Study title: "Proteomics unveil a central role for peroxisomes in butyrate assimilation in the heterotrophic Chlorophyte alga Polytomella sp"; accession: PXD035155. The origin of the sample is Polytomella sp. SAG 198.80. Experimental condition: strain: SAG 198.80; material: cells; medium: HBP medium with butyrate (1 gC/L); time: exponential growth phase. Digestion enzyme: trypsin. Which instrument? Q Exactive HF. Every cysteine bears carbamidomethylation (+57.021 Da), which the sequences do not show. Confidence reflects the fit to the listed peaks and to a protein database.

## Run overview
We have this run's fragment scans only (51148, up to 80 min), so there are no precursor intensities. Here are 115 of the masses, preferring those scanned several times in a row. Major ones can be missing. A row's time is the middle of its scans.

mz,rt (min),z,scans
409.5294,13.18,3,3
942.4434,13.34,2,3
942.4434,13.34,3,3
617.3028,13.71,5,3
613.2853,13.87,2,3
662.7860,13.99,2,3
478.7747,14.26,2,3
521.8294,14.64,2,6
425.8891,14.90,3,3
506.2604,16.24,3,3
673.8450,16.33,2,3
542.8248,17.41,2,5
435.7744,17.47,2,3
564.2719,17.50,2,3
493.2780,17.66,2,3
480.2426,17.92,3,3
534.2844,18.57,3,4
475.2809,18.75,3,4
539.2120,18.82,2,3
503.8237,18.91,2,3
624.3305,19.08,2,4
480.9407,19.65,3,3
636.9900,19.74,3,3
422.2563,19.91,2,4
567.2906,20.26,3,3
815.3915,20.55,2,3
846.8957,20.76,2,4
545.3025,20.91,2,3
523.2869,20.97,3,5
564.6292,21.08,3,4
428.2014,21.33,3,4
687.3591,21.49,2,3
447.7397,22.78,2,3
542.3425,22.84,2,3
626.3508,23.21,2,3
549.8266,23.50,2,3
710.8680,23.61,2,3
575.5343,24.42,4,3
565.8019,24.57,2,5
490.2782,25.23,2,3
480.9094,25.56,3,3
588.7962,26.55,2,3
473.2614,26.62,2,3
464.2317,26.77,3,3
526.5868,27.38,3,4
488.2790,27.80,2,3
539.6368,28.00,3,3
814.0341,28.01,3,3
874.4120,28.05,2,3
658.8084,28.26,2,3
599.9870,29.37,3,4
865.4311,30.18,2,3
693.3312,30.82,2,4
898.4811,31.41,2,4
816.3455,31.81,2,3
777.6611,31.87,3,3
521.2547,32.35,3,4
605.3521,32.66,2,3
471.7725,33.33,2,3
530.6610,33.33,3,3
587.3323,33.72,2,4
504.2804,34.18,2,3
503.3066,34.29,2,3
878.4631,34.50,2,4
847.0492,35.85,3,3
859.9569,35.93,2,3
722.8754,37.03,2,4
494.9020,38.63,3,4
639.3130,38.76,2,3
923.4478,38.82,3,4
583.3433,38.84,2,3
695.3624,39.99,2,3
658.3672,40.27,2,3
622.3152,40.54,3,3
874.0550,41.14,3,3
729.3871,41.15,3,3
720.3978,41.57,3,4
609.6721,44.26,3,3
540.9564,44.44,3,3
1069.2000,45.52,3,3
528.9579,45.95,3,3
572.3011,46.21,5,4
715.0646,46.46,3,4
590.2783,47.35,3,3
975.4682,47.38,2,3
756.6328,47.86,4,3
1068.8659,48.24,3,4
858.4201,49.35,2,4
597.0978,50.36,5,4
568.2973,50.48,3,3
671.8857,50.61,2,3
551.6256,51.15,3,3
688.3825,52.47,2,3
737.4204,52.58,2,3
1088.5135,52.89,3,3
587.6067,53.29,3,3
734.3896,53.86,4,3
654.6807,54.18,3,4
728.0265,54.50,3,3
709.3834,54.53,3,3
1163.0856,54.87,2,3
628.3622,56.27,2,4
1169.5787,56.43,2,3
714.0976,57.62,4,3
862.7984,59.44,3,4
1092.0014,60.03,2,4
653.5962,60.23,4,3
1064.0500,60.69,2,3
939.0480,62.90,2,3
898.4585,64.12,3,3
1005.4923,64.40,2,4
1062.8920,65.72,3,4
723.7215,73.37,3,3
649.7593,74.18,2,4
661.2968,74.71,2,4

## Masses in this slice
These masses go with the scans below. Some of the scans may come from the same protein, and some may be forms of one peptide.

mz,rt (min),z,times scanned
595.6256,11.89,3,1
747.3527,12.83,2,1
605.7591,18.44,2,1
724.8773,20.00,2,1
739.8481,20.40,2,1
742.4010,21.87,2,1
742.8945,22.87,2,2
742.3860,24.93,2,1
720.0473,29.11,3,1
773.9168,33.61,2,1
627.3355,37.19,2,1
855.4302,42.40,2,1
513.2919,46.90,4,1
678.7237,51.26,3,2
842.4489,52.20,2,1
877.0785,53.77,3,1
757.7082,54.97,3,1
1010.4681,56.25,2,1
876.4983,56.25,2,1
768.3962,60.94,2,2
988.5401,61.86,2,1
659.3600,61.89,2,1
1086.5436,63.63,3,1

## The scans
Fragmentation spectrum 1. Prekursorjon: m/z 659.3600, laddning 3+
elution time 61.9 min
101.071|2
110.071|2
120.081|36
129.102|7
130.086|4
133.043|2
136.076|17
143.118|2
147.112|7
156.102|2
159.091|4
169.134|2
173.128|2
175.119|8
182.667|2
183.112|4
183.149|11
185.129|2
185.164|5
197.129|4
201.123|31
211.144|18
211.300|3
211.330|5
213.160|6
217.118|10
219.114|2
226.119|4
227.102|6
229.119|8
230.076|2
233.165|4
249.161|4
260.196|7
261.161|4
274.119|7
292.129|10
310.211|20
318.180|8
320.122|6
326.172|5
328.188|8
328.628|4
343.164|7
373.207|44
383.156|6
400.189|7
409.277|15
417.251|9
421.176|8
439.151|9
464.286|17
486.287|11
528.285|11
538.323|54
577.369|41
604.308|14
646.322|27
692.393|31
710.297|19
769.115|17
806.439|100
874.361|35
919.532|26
Identified fragments:
- y1, 147.11
- y2, 260.20
- y4, 464.29
- y5, 577.37
- y6, 692.39
- y7, 806.44
- y8, 919.53
- b2, 229.12
- b3, 326.17
- b5, 538.32
- y1-H2O, 129.10
- y1-NH3, 130.09
- a2, 201.12
- int(IP-CO), 183.15
- int(IV-CO), 185.16
- int(IP), 211.14
- int(IV), 213.16
- int(ND), 230.08
- int(FL-CO), 233.17
- int(FL), 261.16
- int(YQ), 292.13
- int(PIV), 310.21
- int(IGF), 318.18
- int(VVE), 328.19
- int(PIVV), 409.28
- imm(Q), 101.07
- imm(F), 120.08
- imm(Y), 136.08
Best match: DIPIVVEYQINDIGFLK - 99%
Source protein: DNA sliding clamp PCNA (PPAR00522_LOCUS1929, A0A6U0TM54, Polytomella parva)

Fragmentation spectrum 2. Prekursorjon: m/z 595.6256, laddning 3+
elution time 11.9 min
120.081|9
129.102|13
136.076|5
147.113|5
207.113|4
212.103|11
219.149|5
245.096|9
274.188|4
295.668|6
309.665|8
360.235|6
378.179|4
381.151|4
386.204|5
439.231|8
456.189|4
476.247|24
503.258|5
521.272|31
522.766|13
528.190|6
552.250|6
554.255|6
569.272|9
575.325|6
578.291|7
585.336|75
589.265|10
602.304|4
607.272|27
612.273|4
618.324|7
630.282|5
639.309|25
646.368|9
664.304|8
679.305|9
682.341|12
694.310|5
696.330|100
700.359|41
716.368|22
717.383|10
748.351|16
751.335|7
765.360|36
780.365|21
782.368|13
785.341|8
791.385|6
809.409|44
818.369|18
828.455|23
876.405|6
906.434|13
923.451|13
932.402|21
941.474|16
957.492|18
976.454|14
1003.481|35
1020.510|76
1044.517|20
Identified fragments:
- y1, 147.11
- y5, 476.25
- y6, 639.31
- y7, 696.33
- y8, 809.41
- y9, 923.45
- y10, 1020.51
- b5, 521.27
- b6, 618.32
- b6++, 309.67
- b7, 765.36
- b9, 976.45
- y1-H2O, 129.10
- y7-NH3, 679.31
- y9-NH3, 906.43
- y10-NH3, 1003.48
- b5-H2O, 503.26
- int(PN), 212.10
- int(PM(+15.99)), 245.10
- int(PM(+15.99)PN), 456.19
- int(PM(+15.99)PNI), 569.27
- imm(Y), 136.08
Best match: YKGTAPM(+15.99)PNIGYGSNAK - 99%
Source protein: 60S ribosomal protein L32 (PPAR00522_LOCUS6170, A0A7S0UUS7, Polytomella parva)

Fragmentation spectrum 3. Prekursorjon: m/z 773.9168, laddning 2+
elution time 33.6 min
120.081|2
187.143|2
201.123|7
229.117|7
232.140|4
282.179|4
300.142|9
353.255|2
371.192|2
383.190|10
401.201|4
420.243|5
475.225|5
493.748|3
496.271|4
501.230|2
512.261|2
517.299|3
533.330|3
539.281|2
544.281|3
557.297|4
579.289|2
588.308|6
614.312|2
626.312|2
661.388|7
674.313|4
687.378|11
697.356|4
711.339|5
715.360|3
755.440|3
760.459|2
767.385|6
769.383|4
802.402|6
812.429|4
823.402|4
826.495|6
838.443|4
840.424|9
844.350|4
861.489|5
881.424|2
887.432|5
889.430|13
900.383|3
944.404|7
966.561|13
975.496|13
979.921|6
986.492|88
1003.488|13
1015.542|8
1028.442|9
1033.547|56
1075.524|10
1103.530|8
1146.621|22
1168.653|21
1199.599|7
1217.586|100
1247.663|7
Identified fragments:
- y4, 420.24
- y5, 533.33
- y6, 661.39
- y7, 760.46
- y8, 861.49
- y10, 1033.55
- y11, 1146.62
- y12, 1247.66
- b2, 229.12
- b4, 401.20
- y10-H2O, 1015.54
- b4-H2O, 383.19
- b5-H2O, 496.27
- b8-H2O, 769.38
- a2, 201.12
Best match: DLATIGDTVQITATK - 99%
Source protein: DNA sliding clamp PCNA (PPAR00522_LOCUS1929, A0A6U0TM54, Polytomella parva)
Apparently also in the isolation window: AATSGRPGAAYVDIPSDVLGADGR (3+), giving y2 232.14, y5 475.23, b6 544.28, y6 588.31, y7 687.38, y8 802.40, b10 840.42, y9 889.43, y10 986.49, b11 1003.49, b13 1217.59

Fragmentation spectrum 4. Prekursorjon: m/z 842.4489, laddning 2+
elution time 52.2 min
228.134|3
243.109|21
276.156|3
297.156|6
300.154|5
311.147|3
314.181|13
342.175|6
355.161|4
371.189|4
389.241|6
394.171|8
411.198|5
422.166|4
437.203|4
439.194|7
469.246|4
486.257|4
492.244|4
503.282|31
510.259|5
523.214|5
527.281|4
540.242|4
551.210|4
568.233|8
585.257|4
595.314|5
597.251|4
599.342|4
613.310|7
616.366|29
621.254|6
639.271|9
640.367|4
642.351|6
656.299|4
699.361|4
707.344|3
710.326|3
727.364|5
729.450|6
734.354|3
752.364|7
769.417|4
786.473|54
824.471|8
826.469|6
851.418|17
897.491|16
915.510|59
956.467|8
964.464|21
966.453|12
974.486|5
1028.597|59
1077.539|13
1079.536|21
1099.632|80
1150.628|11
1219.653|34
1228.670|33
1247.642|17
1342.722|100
Identified fragments:
- y2, 276.16
- y3, 389.24
- y4, 503.28
- y5, 616.37
- y6, 729.45
- y7, 786.47
- y8, 915.51
- y9, 1028.60
- y10, 1099.63
- y11, 1228.67
- y12, 1342.72
- b3, 243.11
- b4, 342.18
- b6, 585.26
- b7, 656.30
- y4-NH3, 486.26
- y5-NH3, 599.34
- y8-H2O, 897.49
- y14-H2O++, 769.42
- b5-NH3, 439.19
- b6-NH3, 568.23
- b7-NH3, 639.27
- b8-NH3, 752.36
- a4, 314.18
- int(LN), 228.13
- int(LEG), 300.15
Best match: AGNVNEALEGLLNLEK - 99%
Source protein: PCI domain-containing protein (PPAR00522_LOCUS5619, A0A7S0UQS6, Polytomella parva)

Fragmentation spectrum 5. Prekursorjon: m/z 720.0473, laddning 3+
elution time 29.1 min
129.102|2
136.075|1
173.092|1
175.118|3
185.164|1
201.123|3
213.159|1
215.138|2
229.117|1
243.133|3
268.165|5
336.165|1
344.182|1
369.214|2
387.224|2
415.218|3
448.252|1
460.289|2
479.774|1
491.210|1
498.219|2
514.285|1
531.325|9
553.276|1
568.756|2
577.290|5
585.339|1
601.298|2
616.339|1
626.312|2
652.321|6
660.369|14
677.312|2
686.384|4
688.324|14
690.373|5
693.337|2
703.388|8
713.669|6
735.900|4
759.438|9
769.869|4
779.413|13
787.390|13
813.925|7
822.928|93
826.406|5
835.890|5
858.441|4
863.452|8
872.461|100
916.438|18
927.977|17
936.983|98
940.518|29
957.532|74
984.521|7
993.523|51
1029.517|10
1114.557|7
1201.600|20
Identified fragments:
- y1, 175.12
- y4, 460.29
- y5, 531.33
- y6, 660.37
- y7, 759.44
- y13++, 735.90
- y14++, 779.41
- y15++, 822.93
- y16++, 872.46
- y17++, 936.98
- y18++, 993.52
- b2, 173.09
- b4, 415.22
- b5, 514.29
- b9, 957.53
- b11, 1201.60
- b11++, 601.30
- y15-H2O++, 813.93
- y16-H2O++, 863.45
- y17-H2O++, 927.98
- y18-H2O++, 984.52
- b3-H2O, 268.17
- a4, 387.22
- int(SI), 201.12
- int(TL), 215.14
- int(EV), 229.12
- int(LE), 243.13
- int(TLE), 344.18
Best match: ATLEVSSIREDPTVEAATLR - 99%
Source protein: PCI domain-containing protein (PPAR00522_LOCUS5619, A0A7S0UQS6, Polytomella parva)

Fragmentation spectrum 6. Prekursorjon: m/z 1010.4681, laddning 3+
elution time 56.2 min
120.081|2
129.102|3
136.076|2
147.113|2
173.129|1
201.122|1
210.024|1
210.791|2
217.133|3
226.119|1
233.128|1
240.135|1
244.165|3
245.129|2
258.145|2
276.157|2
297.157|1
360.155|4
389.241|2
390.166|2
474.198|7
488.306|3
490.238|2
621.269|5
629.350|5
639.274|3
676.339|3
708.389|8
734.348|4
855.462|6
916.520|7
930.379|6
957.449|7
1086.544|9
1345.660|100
Identified fragments: -
Best match: no reliable match

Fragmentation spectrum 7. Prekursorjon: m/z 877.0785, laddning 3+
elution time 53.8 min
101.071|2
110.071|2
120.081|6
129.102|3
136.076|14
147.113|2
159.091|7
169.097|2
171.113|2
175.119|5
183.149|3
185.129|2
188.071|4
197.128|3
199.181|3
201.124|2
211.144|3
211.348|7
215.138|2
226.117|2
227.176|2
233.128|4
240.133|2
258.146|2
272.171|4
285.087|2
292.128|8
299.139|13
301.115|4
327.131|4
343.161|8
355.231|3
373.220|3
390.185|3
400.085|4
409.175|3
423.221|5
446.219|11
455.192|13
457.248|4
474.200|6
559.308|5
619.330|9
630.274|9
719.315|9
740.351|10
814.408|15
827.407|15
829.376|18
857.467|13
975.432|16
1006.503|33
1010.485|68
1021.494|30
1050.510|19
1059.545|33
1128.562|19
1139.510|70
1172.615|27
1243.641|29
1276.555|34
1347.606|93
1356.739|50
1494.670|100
Identified fragments:
- y1, 175.12
- y5, 619.33
- y8, 1010.49
- y9, 1139.51
- y10, 1276.56
- y11, 1347.61
- y12, 1494.67
- y13++, 829.38
- b2, 327.13
- b3, 455.19
- y10-NH3++, 630.27
- b6-NH3, 827.41
- a2, 299.14
- int(LL-CO), 199.18
- int(LL), 227.18
- int(YQ), 292.13
- int(QLL), 355.23
- imm(Q), 101.07
- imm(H), 110.07
- imm(F), 120.08
- imm(Y), 136.08
Best match: YYQLLYQYFAHENNYLEMAR - 99%
Source protein: PCI domain-containing protein (PPAR00522_LOCUS5619, A0A7S0UQS6, Polytomella parva)

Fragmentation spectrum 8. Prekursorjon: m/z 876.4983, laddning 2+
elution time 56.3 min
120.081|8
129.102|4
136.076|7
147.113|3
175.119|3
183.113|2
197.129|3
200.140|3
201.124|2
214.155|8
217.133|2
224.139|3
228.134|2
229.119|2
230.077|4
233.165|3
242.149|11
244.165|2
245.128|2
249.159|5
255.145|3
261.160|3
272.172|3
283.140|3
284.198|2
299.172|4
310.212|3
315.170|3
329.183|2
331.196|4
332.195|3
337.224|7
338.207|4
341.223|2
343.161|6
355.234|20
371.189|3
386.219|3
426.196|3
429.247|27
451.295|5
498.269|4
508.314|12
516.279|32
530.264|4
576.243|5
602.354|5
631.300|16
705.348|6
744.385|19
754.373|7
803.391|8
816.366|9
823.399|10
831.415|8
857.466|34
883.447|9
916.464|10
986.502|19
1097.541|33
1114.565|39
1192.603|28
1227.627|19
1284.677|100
Identified fragments:
- y1, 147.11
- y3, 332.20
- y4, 429.25
- y5, 516.28
- y6, 631.30
- y7, 744.39
- y8, 857.47
- y9, 986.50
- y10, 1114.57
- y12, 1284.68
- b2, 242.15
- b3, 355.23
- y1-H2O, 129.10
- y2-H2O, 200.14
- y2-NH3, 201.12
- y3-NH3, 315.17
- y5-H2O, 498.27
- y10-NH3, 1097.54
- b2-H2O, 224.14
- b3-H2O, 337.22
- b3-NH3, 338.21
- b4-NH3, 451.30
- b5-NH3, 508.31
- a2, 214.16
- int(LD), 229.12
- int(PNA), 283.14
- int(LLG), 284.20
- int(GIQ), 299.17
- int(IQE), 371.19
Best match: QLLLGIQELLDSPNAK - 99%
Source protein: SUMO-conjugating enzyme UBC9 (PPAR00522_LOCUS6201, A0A7S0UUN9, Polytomella parva)

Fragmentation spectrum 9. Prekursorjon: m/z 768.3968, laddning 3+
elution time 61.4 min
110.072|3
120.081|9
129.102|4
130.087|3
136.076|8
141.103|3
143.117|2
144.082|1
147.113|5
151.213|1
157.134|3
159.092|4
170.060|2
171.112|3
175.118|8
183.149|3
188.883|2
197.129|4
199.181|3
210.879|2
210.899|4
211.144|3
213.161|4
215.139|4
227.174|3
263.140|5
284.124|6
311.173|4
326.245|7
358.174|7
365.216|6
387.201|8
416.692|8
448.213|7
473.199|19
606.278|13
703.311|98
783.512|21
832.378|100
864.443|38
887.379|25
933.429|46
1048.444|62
Identified fragments:
- y1, 175.12
- y4, 448.21
- y6, 606.28
- y8, 832.38
- y8++, 416.69
- y9, 933.43
- y10, 1048.44
- y13++, 703.31
- b3, 387.20
- int(LL-CO), 199.18
- int(LV), 213.16
- int(LL), 227.17
- int(PEG), 284.12
- int(LLV), 326.25
- int(PPY), 358.17
- int(PPYD), 473.20
- imm(Y), 136.08
- imm(W), 159.09
Best match: LSWLLVLAPPYDTPEGTSADR at M+2 - 90%
Source protein: PCI domain-containing protein (PPAR00522_LOCUS5619, A0A7S0UQS6, Polytomella parva)

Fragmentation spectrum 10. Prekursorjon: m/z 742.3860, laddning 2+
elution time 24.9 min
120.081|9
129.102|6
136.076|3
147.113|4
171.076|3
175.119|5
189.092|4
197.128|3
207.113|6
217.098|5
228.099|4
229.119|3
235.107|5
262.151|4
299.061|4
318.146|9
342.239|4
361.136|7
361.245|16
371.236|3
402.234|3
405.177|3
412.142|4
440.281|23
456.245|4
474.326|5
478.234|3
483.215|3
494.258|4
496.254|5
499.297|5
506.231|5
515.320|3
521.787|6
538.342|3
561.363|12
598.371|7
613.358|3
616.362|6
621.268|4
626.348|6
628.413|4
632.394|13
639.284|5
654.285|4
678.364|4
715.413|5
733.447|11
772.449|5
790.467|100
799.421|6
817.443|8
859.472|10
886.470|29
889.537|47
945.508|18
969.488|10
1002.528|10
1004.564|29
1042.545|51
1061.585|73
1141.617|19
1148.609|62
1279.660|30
Identified fragments:
- y1, 147.11
- y3, 361.25
- y4, 474.33
- y5, 561.36
- y6, 632.39
- y7, 733.45
- y8, 790.47
- y9, 889.54
- y10, 1004.56
- y11, 1061.59
- y12, 1148.61
- b2, 235.11
- y1-H2O, 129.10
- y8-H2O, 772.45
- b2-H2O, 217.10
- b3-H2O, 318.15
- b4-H2O, 405.18
- a2, 207.11
- int(TSGD), 361.14
- imm(F), 120.08
Best match: FSTSGDVGTASITLK - 99%
Source protein: DNA sliding clamp PCNA (PPAR00522_LOCUS1929, A0A6U0TM54, Polytomella parva)

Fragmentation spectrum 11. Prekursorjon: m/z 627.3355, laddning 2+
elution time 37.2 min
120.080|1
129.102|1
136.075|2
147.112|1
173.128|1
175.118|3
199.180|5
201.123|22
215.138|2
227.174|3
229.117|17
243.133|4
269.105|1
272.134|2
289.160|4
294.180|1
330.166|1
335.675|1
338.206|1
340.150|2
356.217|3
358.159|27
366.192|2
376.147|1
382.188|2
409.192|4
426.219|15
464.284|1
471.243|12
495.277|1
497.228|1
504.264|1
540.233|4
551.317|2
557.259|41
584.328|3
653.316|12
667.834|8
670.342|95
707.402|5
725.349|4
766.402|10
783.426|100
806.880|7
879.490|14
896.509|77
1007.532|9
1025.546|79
Identified fragments:
- y1, 175.12
- y2, 289.16
- y3, 426.22
- y4, 557.26
- y5, 670.34
- y5++, 335.68
- y6, 783.43
- y7, 896.51
- y8, 1025.55
- b2, 229.12
- b3, 358.16
- b4, 471.24
- b5, 584.33
- y2-NH3, 272.13
- y3-NH3, 409.19
- y4-NH3, 540.23
- y5-NH3, 653.32
- y6-NH3, 766.40
- y7-NH3, 879.49
- y8-H2O, 1007.53
- b3-H2O, 340.15
- a2, 201.12
- a3, 330.17
- int(LL-CO), 199.18
- int(LE-CO), 215.14
- int(LL), 227.17
- int(LE), 243.13
- int(MH), 269.11
- int(LEL-H2O), 338.21
- int(LEL), 356.22
- int(LMH), 382.19
Best match: DLELLLMHNR - 99%
Source protein: 60S ribosomal protein L32 (PPAR00522_LOCUS6170, A0A7S0UUS7, Polytomella parva)

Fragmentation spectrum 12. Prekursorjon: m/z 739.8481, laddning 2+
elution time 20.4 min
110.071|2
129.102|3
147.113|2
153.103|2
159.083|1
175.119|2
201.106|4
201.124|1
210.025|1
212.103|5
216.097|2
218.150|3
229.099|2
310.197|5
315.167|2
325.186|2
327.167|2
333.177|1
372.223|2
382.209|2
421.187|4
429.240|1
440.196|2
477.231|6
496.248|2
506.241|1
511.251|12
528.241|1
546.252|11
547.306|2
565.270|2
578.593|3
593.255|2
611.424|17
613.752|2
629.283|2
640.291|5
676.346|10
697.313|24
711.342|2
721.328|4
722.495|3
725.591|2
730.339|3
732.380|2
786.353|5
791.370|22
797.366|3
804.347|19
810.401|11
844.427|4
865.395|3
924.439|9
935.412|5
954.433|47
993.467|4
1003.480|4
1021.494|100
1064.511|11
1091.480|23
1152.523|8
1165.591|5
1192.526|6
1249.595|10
Identified fragments:
- y1, 147.11
- y2, 218.15
- y3, 333.18
- y5, 477.23
- y6, 640.29
- y7, 697.31
- y8, 810.40
- y9, 924.44
- y10, 1021.49
- y10++, 511.25
- y12, 1249.60
- y14++, 711.34
- b4, 327.17
- y1-H2O, 129.10
- y2-NH3, 201.12
- y3-H2O, 315.17
- y10-H2O, 1003.48
- b3-H2O, 212.10
- b5-H2O, 440.20
- int(PM-CO), 201.11
- int(PM), 229.10
- int(PNI), 325.19
- int(PNIG), 382.21
Best match: GTAPMPNIGYGSN(+0.98)AK - 98%
Source protein: 60S ribosomal protein L32 (PPAR00522_LOCUS6170, A0A7S0UUS7, Polytomella parva)

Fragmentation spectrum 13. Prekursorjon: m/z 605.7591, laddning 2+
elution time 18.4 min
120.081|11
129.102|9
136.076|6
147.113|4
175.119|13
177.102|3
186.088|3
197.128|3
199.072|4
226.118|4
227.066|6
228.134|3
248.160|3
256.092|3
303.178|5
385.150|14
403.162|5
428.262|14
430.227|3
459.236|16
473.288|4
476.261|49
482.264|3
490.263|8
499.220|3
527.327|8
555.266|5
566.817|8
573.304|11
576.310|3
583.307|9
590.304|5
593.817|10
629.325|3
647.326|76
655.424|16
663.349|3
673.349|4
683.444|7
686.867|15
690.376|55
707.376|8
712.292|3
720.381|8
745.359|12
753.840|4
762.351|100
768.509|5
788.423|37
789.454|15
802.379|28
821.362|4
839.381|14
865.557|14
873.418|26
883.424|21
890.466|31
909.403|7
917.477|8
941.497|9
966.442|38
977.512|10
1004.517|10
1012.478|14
Identified fragments:
- y1, 175.12
- y4, 476.26
- y5, 590.30
- y6, 647.33
- y7, 762.35
- y9, 966.44
- y4-NH3, 459.24
- b2-H2O, 227.07
- imm(F), 120.08
Best match: EDGFDGNPGFR - 99%
Source protein: DNA sliding clamp PCNA (PPAR00522_LOCUS1929, A0A6U0TM54, Polytomella parva)

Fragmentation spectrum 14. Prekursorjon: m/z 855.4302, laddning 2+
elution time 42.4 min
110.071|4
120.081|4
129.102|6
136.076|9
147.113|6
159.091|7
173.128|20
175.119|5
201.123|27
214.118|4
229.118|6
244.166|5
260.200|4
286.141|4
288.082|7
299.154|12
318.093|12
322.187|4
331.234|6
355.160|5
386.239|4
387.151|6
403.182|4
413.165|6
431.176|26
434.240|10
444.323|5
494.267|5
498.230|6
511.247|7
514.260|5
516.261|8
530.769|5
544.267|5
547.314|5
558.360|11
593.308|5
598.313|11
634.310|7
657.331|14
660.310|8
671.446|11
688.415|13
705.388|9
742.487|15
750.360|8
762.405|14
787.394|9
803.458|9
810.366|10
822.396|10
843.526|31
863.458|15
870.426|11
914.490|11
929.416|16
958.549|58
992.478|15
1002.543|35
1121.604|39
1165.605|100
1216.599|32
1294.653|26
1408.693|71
Identified fragments:
- y1, 147.11
- y2, 260.20
- y6, 688.42
- y7, 803.46
- y9, 1002.54
- y10, 1165.61
- b2, 201.12
- b4, 431.18
- b5, 544.27
- y1-H2O, 129.10
- y8-NH3, 914.49
- b4-H2O, 413.17
- a2, 173.13
- a4, 403.18
- int(SDD), 318.09
- imm(Y), 136.08
Best match: LSDDIYAQDSIDLLK at M+1 - 99%
Source protein: poly(A)-specific ribonuclease (PPAR00522_LOCUS17299, A0A7S0YMY9, Polytomella parva)

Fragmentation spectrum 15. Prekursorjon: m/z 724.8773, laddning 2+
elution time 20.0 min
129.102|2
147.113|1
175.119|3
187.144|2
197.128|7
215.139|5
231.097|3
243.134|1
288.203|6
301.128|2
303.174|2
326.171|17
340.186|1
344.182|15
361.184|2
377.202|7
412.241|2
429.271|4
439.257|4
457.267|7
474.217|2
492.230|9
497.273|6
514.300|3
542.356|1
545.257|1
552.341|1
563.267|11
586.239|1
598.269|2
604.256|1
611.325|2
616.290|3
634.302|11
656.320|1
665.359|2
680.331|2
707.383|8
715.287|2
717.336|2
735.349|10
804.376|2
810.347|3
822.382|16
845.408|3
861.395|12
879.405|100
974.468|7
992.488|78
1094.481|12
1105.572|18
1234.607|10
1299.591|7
Identified fragments:
- y1, 147.11
- y3, 377.20
- y4, 492.23
- y5, 563.27
- y6, 634.30
- y7, 735.35
- y8, 822.38
- y9, 879.41
- y10, 992.49
- y11, 1105.57
- y12, 1234.61
- b2, 215.14
- b3, 344.18
- b4, 457.27
- y1-H2O, 129.10
- y4-H2O, 474.22
- y5-H2O, 545.26
- y6-H2O, 616.29
- y7-H2O, 717.34
- y8-H2O, 804.38
- y9-H2O, 861.40
- b2-H2O, 197.13
- b3-H2O, 326.17
- b4-H2O, 439.26
- b5-H2O, 552.34
- a2, 187.14
- a4, 429.27
- int(TE), 231.10
- int(EI), 243.13
Best match: LTEILGSTAADTEK - 99%
Source protein: PCI domain-containing protein (PPAR00522_LOCUS5619, A0A7S0UQS6, Polytomella parva)

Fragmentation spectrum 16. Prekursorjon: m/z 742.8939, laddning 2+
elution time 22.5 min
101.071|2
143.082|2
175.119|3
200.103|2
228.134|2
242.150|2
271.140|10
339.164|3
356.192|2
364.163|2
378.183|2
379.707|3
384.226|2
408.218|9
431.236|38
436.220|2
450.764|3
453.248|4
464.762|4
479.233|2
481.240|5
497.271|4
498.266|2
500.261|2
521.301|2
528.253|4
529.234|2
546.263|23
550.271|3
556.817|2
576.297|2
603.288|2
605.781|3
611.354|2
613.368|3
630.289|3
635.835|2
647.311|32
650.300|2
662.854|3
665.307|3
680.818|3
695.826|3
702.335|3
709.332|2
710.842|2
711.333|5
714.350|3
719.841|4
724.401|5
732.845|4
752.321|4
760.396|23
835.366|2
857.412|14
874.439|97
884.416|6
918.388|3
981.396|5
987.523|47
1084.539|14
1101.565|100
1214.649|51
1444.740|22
Identified fragments:
- y1, 175.12
- y4, 431.24
- y5, 546.26
- y6, 647.31
- y7, 760.40
- y8, 874.44
- y9, 987.52
- y10, 1101.57
- y11, 1214.65
- b2, 143.08
- b3, 271.14
- b4, 384.23
- b5, 498.27
- b6, 611.35
- y5-NH3, 529.23
- y6-NH3, 630.29
- y8-NH3, 857.41
- y10-NH3, 1084.54
- y12-H2O++, 662.85
- b5-NH3, 481.24
- int(AQ), 200.10
- int(LN), 228.13
- int(QL), 242.15
- int(QLN), 356.19
- imm(Q), 101.07
Best match: AAQLNINLTN(+0.98)GQAR - 99%
Source protein: 60S ribosomal protein L32 (PPAR00522_LOCUS6170, A0A7S0UUS7, Polytomella parva)

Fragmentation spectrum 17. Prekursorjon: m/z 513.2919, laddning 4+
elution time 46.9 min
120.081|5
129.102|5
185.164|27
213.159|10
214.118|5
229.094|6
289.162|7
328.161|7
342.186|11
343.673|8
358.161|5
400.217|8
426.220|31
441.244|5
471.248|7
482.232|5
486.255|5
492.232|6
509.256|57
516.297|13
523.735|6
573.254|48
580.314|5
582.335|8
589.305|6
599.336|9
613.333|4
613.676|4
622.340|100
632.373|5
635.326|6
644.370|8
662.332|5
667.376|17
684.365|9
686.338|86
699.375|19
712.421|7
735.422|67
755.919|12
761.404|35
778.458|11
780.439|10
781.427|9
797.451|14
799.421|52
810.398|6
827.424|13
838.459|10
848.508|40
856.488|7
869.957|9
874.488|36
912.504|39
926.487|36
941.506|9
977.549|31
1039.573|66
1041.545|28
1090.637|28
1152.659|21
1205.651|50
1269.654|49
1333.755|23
Identified fragments:
- y2, 289.16
- y3, 426.22
- y4, 573.25
- y5, 686.34
- y5++, 343.67
- y6, 799.42
- y6++, 400.22
- y7, 912.50
- y8, 1041.55
- y10, 1269.65
- y10++, 635.33
- y11++, 699.38
- y12++, 755.92
- y14++, 869.96
- y14+++, 580.31
- y15+++, 613.33
- b2, 213.16
- y4-CH4SO, 509.26
- y5-CH4SO, 622.34
- y6-CH4SO, 735.42
- y7-CH4SO, 848.51
- y8-CH4SO, 977.55
- y9-CH4SO, 1090.64
- y10-CH4SO, 1205.65
- y11-CH4SO, 1333.76
- y11-CH4SO++, 667.38
- a2, 185.16
- int(VNN), 328.16
- int(DLE), 358.16
- int(LVNN), 441.24
- int(KDLE), 486.26
Best match: VLVNNLKDLELLLM(+15.99)HNR - 99%
Source protein: 60S ribosomal protein L32 (PPAR00522_LOCUS6170, A0A7S0UUS7, Polytomella parva)

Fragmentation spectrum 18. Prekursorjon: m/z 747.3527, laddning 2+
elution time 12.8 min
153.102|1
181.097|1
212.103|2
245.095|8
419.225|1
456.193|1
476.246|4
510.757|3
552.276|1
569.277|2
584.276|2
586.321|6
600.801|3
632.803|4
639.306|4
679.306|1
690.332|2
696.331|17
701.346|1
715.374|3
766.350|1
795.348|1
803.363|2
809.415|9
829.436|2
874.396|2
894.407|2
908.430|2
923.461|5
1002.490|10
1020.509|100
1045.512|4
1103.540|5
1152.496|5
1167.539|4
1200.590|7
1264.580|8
Compared with scan 2, this peptide measures about 291.16 Da lighter. Recurring here: that scan's y5, y6, y7, y8, y9 and y10.
Identified fragments:
- y4, 419.23
- y5, 476.25
- y6, 639.31
- y7, 696.33
- y8, 809.42
- y9, 923.46
- y10, 1020.51
- y10++, 510.76
- y11, 1167.54
- y11++, 584.28
- y12++, 632.80
- y7-NH3, 679.31
- y10-H2O, 1002.49
- y11-CH4SO, 1103.54
- y11-CH4SO++, 552.28
- y12-CH4SO++, 600.80
- b3-H2O, 212.10
- b5-H2O, 456.19
- int(PM(+15.99)), 245.10
- int(PM(+15.99)PNI), 569.28
Best match: GTAPM(+15.99)PNIGYGSNAK - 99%
Source protein: 60S ribosomal protein L32 (PPAR00522_LOCUS6170, A0A7S0UUS7, Polytomella parva)

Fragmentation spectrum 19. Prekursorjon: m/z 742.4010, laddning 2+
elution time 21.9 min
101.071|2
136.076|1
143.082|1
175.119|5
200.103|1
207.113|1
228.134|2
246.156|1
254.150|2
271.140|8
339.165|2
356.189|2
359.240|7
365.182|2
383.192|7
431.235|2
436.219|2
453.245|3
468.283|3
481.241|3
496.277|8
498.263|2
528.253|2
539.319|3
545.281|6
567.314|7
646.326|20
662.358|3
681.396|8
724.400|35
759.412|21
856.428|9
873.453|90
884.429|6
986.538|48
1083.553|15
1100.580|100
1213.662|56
Relative to scan 16, this peptide measures about 0.99 Da lighter. Recurring here: that scan's b2, b3, b5, y1 and y4. Moved by the same mass: that scan's y5 to 545.28, y6 to 646.33, y7 to 759.41, y8 to 873.45, y9 to 986.54.
Identified fragments:
- y1, 175.12
- y2, 246.16
- y4, 431.24
- y5, 545.28
- y6, 646.33
- y7, 759.41
- y8, 873.45
- y9, 986.54
- y10, 1100.58
- y11, 1213.66
- b2, 143.08
- b3, 271.14
- b5, 498.26
- y5-NH3, 528.25
- y8-NH3, 856.43
- y10-NH3, 1083.55
- y12-H2O++, 662.36
- b5-NH3, 481.24
- int(AQ), 200.10
- int(LN), 228.13
- imm(Q), 101.07
Best match: AAQLNINLTNGQAR - 99%
Source protein: 60S ribosomal protein L32 (PPAR00522_LOCUS6170, A0A7S0UUS7, Polytomella parva)

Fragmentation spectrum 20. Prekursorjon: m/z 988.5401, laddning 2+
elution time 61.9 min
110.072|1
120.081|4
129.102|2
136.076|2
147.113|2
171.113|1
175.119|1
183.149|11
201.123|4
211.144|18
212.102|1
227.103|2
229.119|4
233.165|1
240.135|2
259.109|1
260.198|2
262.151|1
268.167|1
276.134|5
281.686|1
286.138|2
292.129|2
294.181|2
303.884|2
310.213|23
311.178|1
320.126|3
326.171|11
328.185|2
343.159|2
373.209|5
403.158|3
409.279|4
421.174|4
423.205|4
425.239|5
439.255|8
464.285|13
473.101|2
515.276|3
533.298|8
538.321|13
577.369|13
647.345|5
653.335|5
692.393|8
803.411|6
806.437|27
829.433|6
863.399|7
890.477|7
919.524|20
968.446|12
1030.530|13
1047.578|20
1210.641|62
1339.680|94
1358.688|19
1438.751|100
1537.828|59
The same neutral mass as scan 1, in a different charge state and at about the same time. The peaks in common include that scan's b5, y1, y2, y4, y5, y6, y7 and y8.
Identified fragments:
- y1, 147.11
- y2, 260.20
- y4, 464.29
- y5, 577.37
- y6, 692.39
- y7, 806.44
- y8, 919.52
- y9, 1047.58
- y10, 1210.64
- y11, 1339.68
- y12, 1438.75
- y13, 1537.83
- b2, 229.12
- b3, 326.17
- b4, 439.26
- b5, 538.32
- y1-H2O, 129.10
- a2, 201.12
- int(IG), 171.11
- int(IP-CO), 183.15
- int(IP), 211.14
- int(DIG), 286.14
- int(YQ), 292.13
- int(PIV), 310.21
- int(VVE), 328.19
- int(IND), 343.16
- int(PIVV), 409.28
- imm(F), 120.08
- imm(Y), 136.08
Best match: DIPIVVEYQINDIGFLK - 99%
Source protein: DNA sliding clamp PCNA (PPAR00522_LOCUS1929, A0A6U0TM54, Polytomella parva)

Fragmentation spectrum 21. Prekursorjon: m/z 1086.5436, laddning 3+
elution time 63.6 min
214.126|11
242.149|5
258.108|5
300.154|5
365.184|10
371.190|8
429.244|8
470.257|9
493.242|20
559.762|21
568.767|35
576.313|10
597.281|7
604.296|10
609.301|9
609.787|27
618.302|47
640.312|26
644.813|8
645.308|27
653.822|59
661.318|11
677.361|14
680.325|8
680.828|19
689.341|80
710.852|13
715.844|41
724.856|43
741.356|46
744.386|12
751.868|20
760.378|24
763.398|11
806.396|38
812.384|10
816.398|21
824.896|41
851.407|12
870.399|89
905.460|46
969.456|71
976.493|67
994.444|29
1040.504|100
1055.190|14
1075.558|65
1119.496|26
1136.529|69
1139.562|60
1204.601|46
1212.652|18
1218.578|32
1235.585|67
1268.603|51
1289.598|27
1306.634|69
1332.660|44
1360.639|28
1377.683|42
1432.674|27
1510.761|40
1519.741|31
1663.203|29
Identified fragments:
- y3, 365.18
- y5, 493.24
- y6, 640.31
- y7, 741.36
- y8, 870.40
- y9, 969.46
- y10, 1040.50
- y11, 1139.56
- y12, 1268.60
- b2, 242.15
- b7, 763.40
- b11, 1136.53
- b11++, 568.77
- b12, 1235.59
- b12++, 618.30
- b13, 1306.63
- b13++, 653.82
- b14, 1377.68
- b14++, 689.34
- b15++, 724.86
- b16, 1519.74
- b16++, 760.38
- b17++, 824.90
- y5-CH4SO, 429.24
- y6-CH4SO, 576.31
- y7-CH4SO, 677.36
- y8-CH4SO, 806.40
- b11-NH3, 1119.50
- b11-H2O++, 559.76
- b12-NH3, 1218.58
- b12-H2O++, 609.30
- b12-NH3++, 609.79
- b13-NH3, 1289.60
- b13-H2O++, 644.81
- b13-NH3++, 645.31
- b14-NH3, 1360.64
- b14-H2O++, 680.33
- b14-NH3++, 680.83
- b15-H2O++, 715.84
- b16-NH3++, 751.87
- int(QE), 258.11
- int(AEV), 300.15
- int(LQE), 371.19
- int(EVLQ), 470.26
Best match: QLAAIHESDGNVAAAAEVLQEVAVETFGAM(+15.99)AK at M+1 - 80%; QLAAIHESDGNVAAAAEVLQ(+0.98)EVAVETFGAM(+15.99)AK - 5%
The 1 Da shift has two readings: isotope or deamidation.
Source protein: PCI domain-containing protein (PPAR00522_LOCUS5619, A0A7S0UQS6, Polytomella parva)

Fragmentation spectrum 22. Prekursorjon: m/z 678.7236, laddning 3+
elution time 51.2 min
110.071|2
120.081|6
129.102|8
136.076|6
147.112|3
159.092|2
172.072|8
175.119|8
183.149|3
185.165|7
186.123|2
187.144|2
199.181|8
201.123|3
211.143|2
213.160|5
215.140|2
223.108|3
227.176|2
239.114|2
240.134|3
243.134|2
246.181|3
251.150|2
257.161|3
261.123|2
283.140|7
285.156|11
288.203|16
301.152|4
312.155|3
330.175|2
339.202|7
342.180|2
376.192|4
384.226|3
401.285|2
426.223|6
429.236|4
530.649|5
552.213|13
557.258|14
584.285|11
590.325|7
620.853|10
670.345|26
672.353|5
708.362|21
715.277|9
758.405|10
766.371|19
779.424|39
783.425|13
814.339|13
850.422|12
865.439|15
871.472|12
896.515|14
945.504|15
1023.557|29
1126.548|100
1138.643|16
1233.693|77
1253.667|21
Relative to scan 17, this peptide measures about 15.99 Da lighter. Recurring here: scan 17's b2 and y3. Moved by the same mass: that scan's y4 to 557.26, y5 to 670.35, y6 to 783.43, y10 to 1253.67.
Identified fragments:
- y1, 175.12
- y3, 426.22
- y4, 557.26
- y5, 670.35
- y6, 783.43
- y10, 1253.67
- b2, 213.16
- b8, 896.52
- b10, 1138.64
- a2, 185.17
- imm(H), 110.07
Best match: VLVNNLKDLELLLMHNR - 99%
Source protein: 60S ribosomal protein L32 (PPAR00522_LOCUS6170, A0A7S0UUS7, Polytomella parva)

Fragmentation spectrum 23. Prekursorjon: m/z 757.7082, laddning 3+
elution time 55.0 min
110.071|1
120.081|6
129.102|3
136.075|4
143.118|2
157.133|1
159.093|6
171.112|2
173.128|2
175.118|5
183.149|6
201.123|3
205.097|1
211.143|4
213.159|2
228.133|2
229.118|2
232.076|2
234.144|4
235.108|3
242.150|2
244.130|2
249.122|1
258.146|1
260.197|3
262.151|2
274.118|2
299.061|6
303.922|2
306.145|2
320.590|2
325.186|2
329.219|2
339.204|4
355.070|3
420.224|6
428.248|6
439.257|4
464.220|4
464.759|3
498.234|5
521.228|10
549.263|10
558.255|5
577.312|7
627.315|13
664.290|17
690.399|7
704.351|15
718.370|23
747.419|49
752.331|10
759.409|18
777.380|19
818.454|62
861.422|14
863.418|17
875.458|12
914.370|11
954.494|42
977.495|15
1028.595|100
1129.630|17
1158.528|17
Identified fragments:
- y2, 234.14
- y3, 420.22
- y4, 549.26
- y5, 664.29
- y6, 777.38
- y8, 977.50
- b3, 244.13
- b5, 428.25
- b9, 818.45
- y1-H2O, 129.10
- y16-H2O++, 863.42
- b4-H2O, 339.20
- int(GIA), 242.15
- int(SGI), 258.15
- imm(F), 120.08
- imm(W), 159.09
Best match: VSGIAVFGSTGSTESLLDEWSK at M+1 - 90%
Source protein: PCI domain-containing protein (PPAR00522_LOCUS5619, A0A7S0UQS6, Polytomella parva)

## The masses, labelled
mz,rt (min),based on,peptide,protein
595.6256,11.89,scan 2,YKGTAPM(+15.99)PNIGYGSNAK,60S ribosomal protein L32 (A0A7S0UUS7)
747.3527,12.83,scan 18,GTAPM(+15.99)PNIGYGSNAK,60S ribosomal protein L32 (A0A7S0UUS7)
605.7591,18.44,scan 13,EDGFDGNPGFR,DNA sliding clamp PCNA (A0A6U0TM54)
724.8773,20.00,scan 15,LTEILGSTAADTEK,PCI domain-containing protein (A0A7S0UQS6)
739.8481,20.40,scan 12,GTAPMPNIGYGSN(+0.98)AK,60S ribosomal protein L32 (A0A7S0UUS7)
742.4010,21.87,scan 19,AAQLNINLTNGQAR,60S ribosomal protein L32 (A0A7S0UUS7)
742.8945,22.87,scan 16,AAQLNINLTN(+0.98)GQAR,60S ribosomal protein L32 (A0A7S0UUS7)
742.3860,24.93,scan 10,FSTSGDVGTASITLK,DNA sliding clamp PCNA (A0A6U0TM54)
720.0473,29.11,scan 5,ATLEVSSIREDPTVEAATLR,PCI domain-containing protein (A0A7S0UQS6)
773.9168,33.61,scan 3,DLATIGDTVQITATK,DNA sliding clamp PCNA (A0A6U0TM54)
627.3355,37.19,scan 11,DLELLLMHNR,60S ribosomal protein L32 (A0A7S0UUS7)
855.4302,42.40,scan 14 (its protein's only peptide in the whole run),LSDDIYAQDSIDLLK at M+1,poly(A)-specific ribonuclease (A0A7S0YMY9) (rests on one peptide)
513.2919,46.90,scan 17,VLVNNLKDLELLLM(+15.99)HNR,60S ribosomal protein L32 (A0A7S0UUS7)
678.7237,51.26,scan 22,VLVNNLKDLELLLMHNR,60S ribosomal protein L32 (A0A7S0UUS7)
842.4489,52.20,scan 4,AGNVNEALEGLLNLEK,PCI domain-containing protein (A0A7S0UQS6)
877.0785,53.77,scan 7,YYQLLYQYFAHENNYLEMAR,PCI domain-containing protein (A0A7S0UQS6)
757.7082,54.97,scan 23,VSGIAVFGSTGSTESLLDEWSK at M+1,PCI domain-containing protein (A0A7S0UQS6)
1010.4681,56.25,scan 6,no label,-
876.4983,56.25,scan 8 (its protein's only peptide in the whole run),QLLLGIQELLDSPNAK,SUMO-conjugating enzyme UBC9 (A0A7S0UUN9) (rests on one peptide)
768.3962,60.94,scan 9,LSWLLVLAPPYDTPEGTSADR at M+2,PCI domain-containing protein (A0A7S0UQS6)
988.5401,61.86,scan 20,DIPIVVEYQINDIGFLK,DNA sliding clamp PCNA (A0A6U0TM54)
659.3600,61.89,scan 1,DIPIVVEYQINDIGFLK,DNA sliding clamp PCNA (A0A6U0TM54)
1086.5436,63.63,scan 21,QLAAIHESDGNVAAAAEVLQEVAVETFGAM(+15.99)AK at M+1 (uncertain),PCI domain-containing protein (A0A7S0UQS6)

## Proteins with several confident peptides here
- Scans 1, 3, 10, 13 and 20: 4 peptides of DNA sliding clamp PCNA (PPAR00522_LOCUS1929, A0A6U0TM54, Polytomella parva). These scans cover residues 54-64, 153-167, 172-186 and 235-251 of its 272 residues.
- Scans 2, 11, 12, 16, 17, 18, 19 and 22: 5 peptides of 60S ribosomal protein L32 (PPAR00522_LOCUS6170, A0A7S0UUS7, Polytomella parva). These scans cover residues 47-63, 75-91 and 113-126 of its 133 residues.
- Scans 4, 5, 7, 9, 15, 21 and 23: 7 peptides of PCI domain-containing protein (PPAR00522_LOCUS5619, A0A7S0UQS6, Polytomella parva). These scans cover residues 46-61, 157-188, 258-277, 281-300, 302-322, 428-441 and 459-480 of its 509 residues.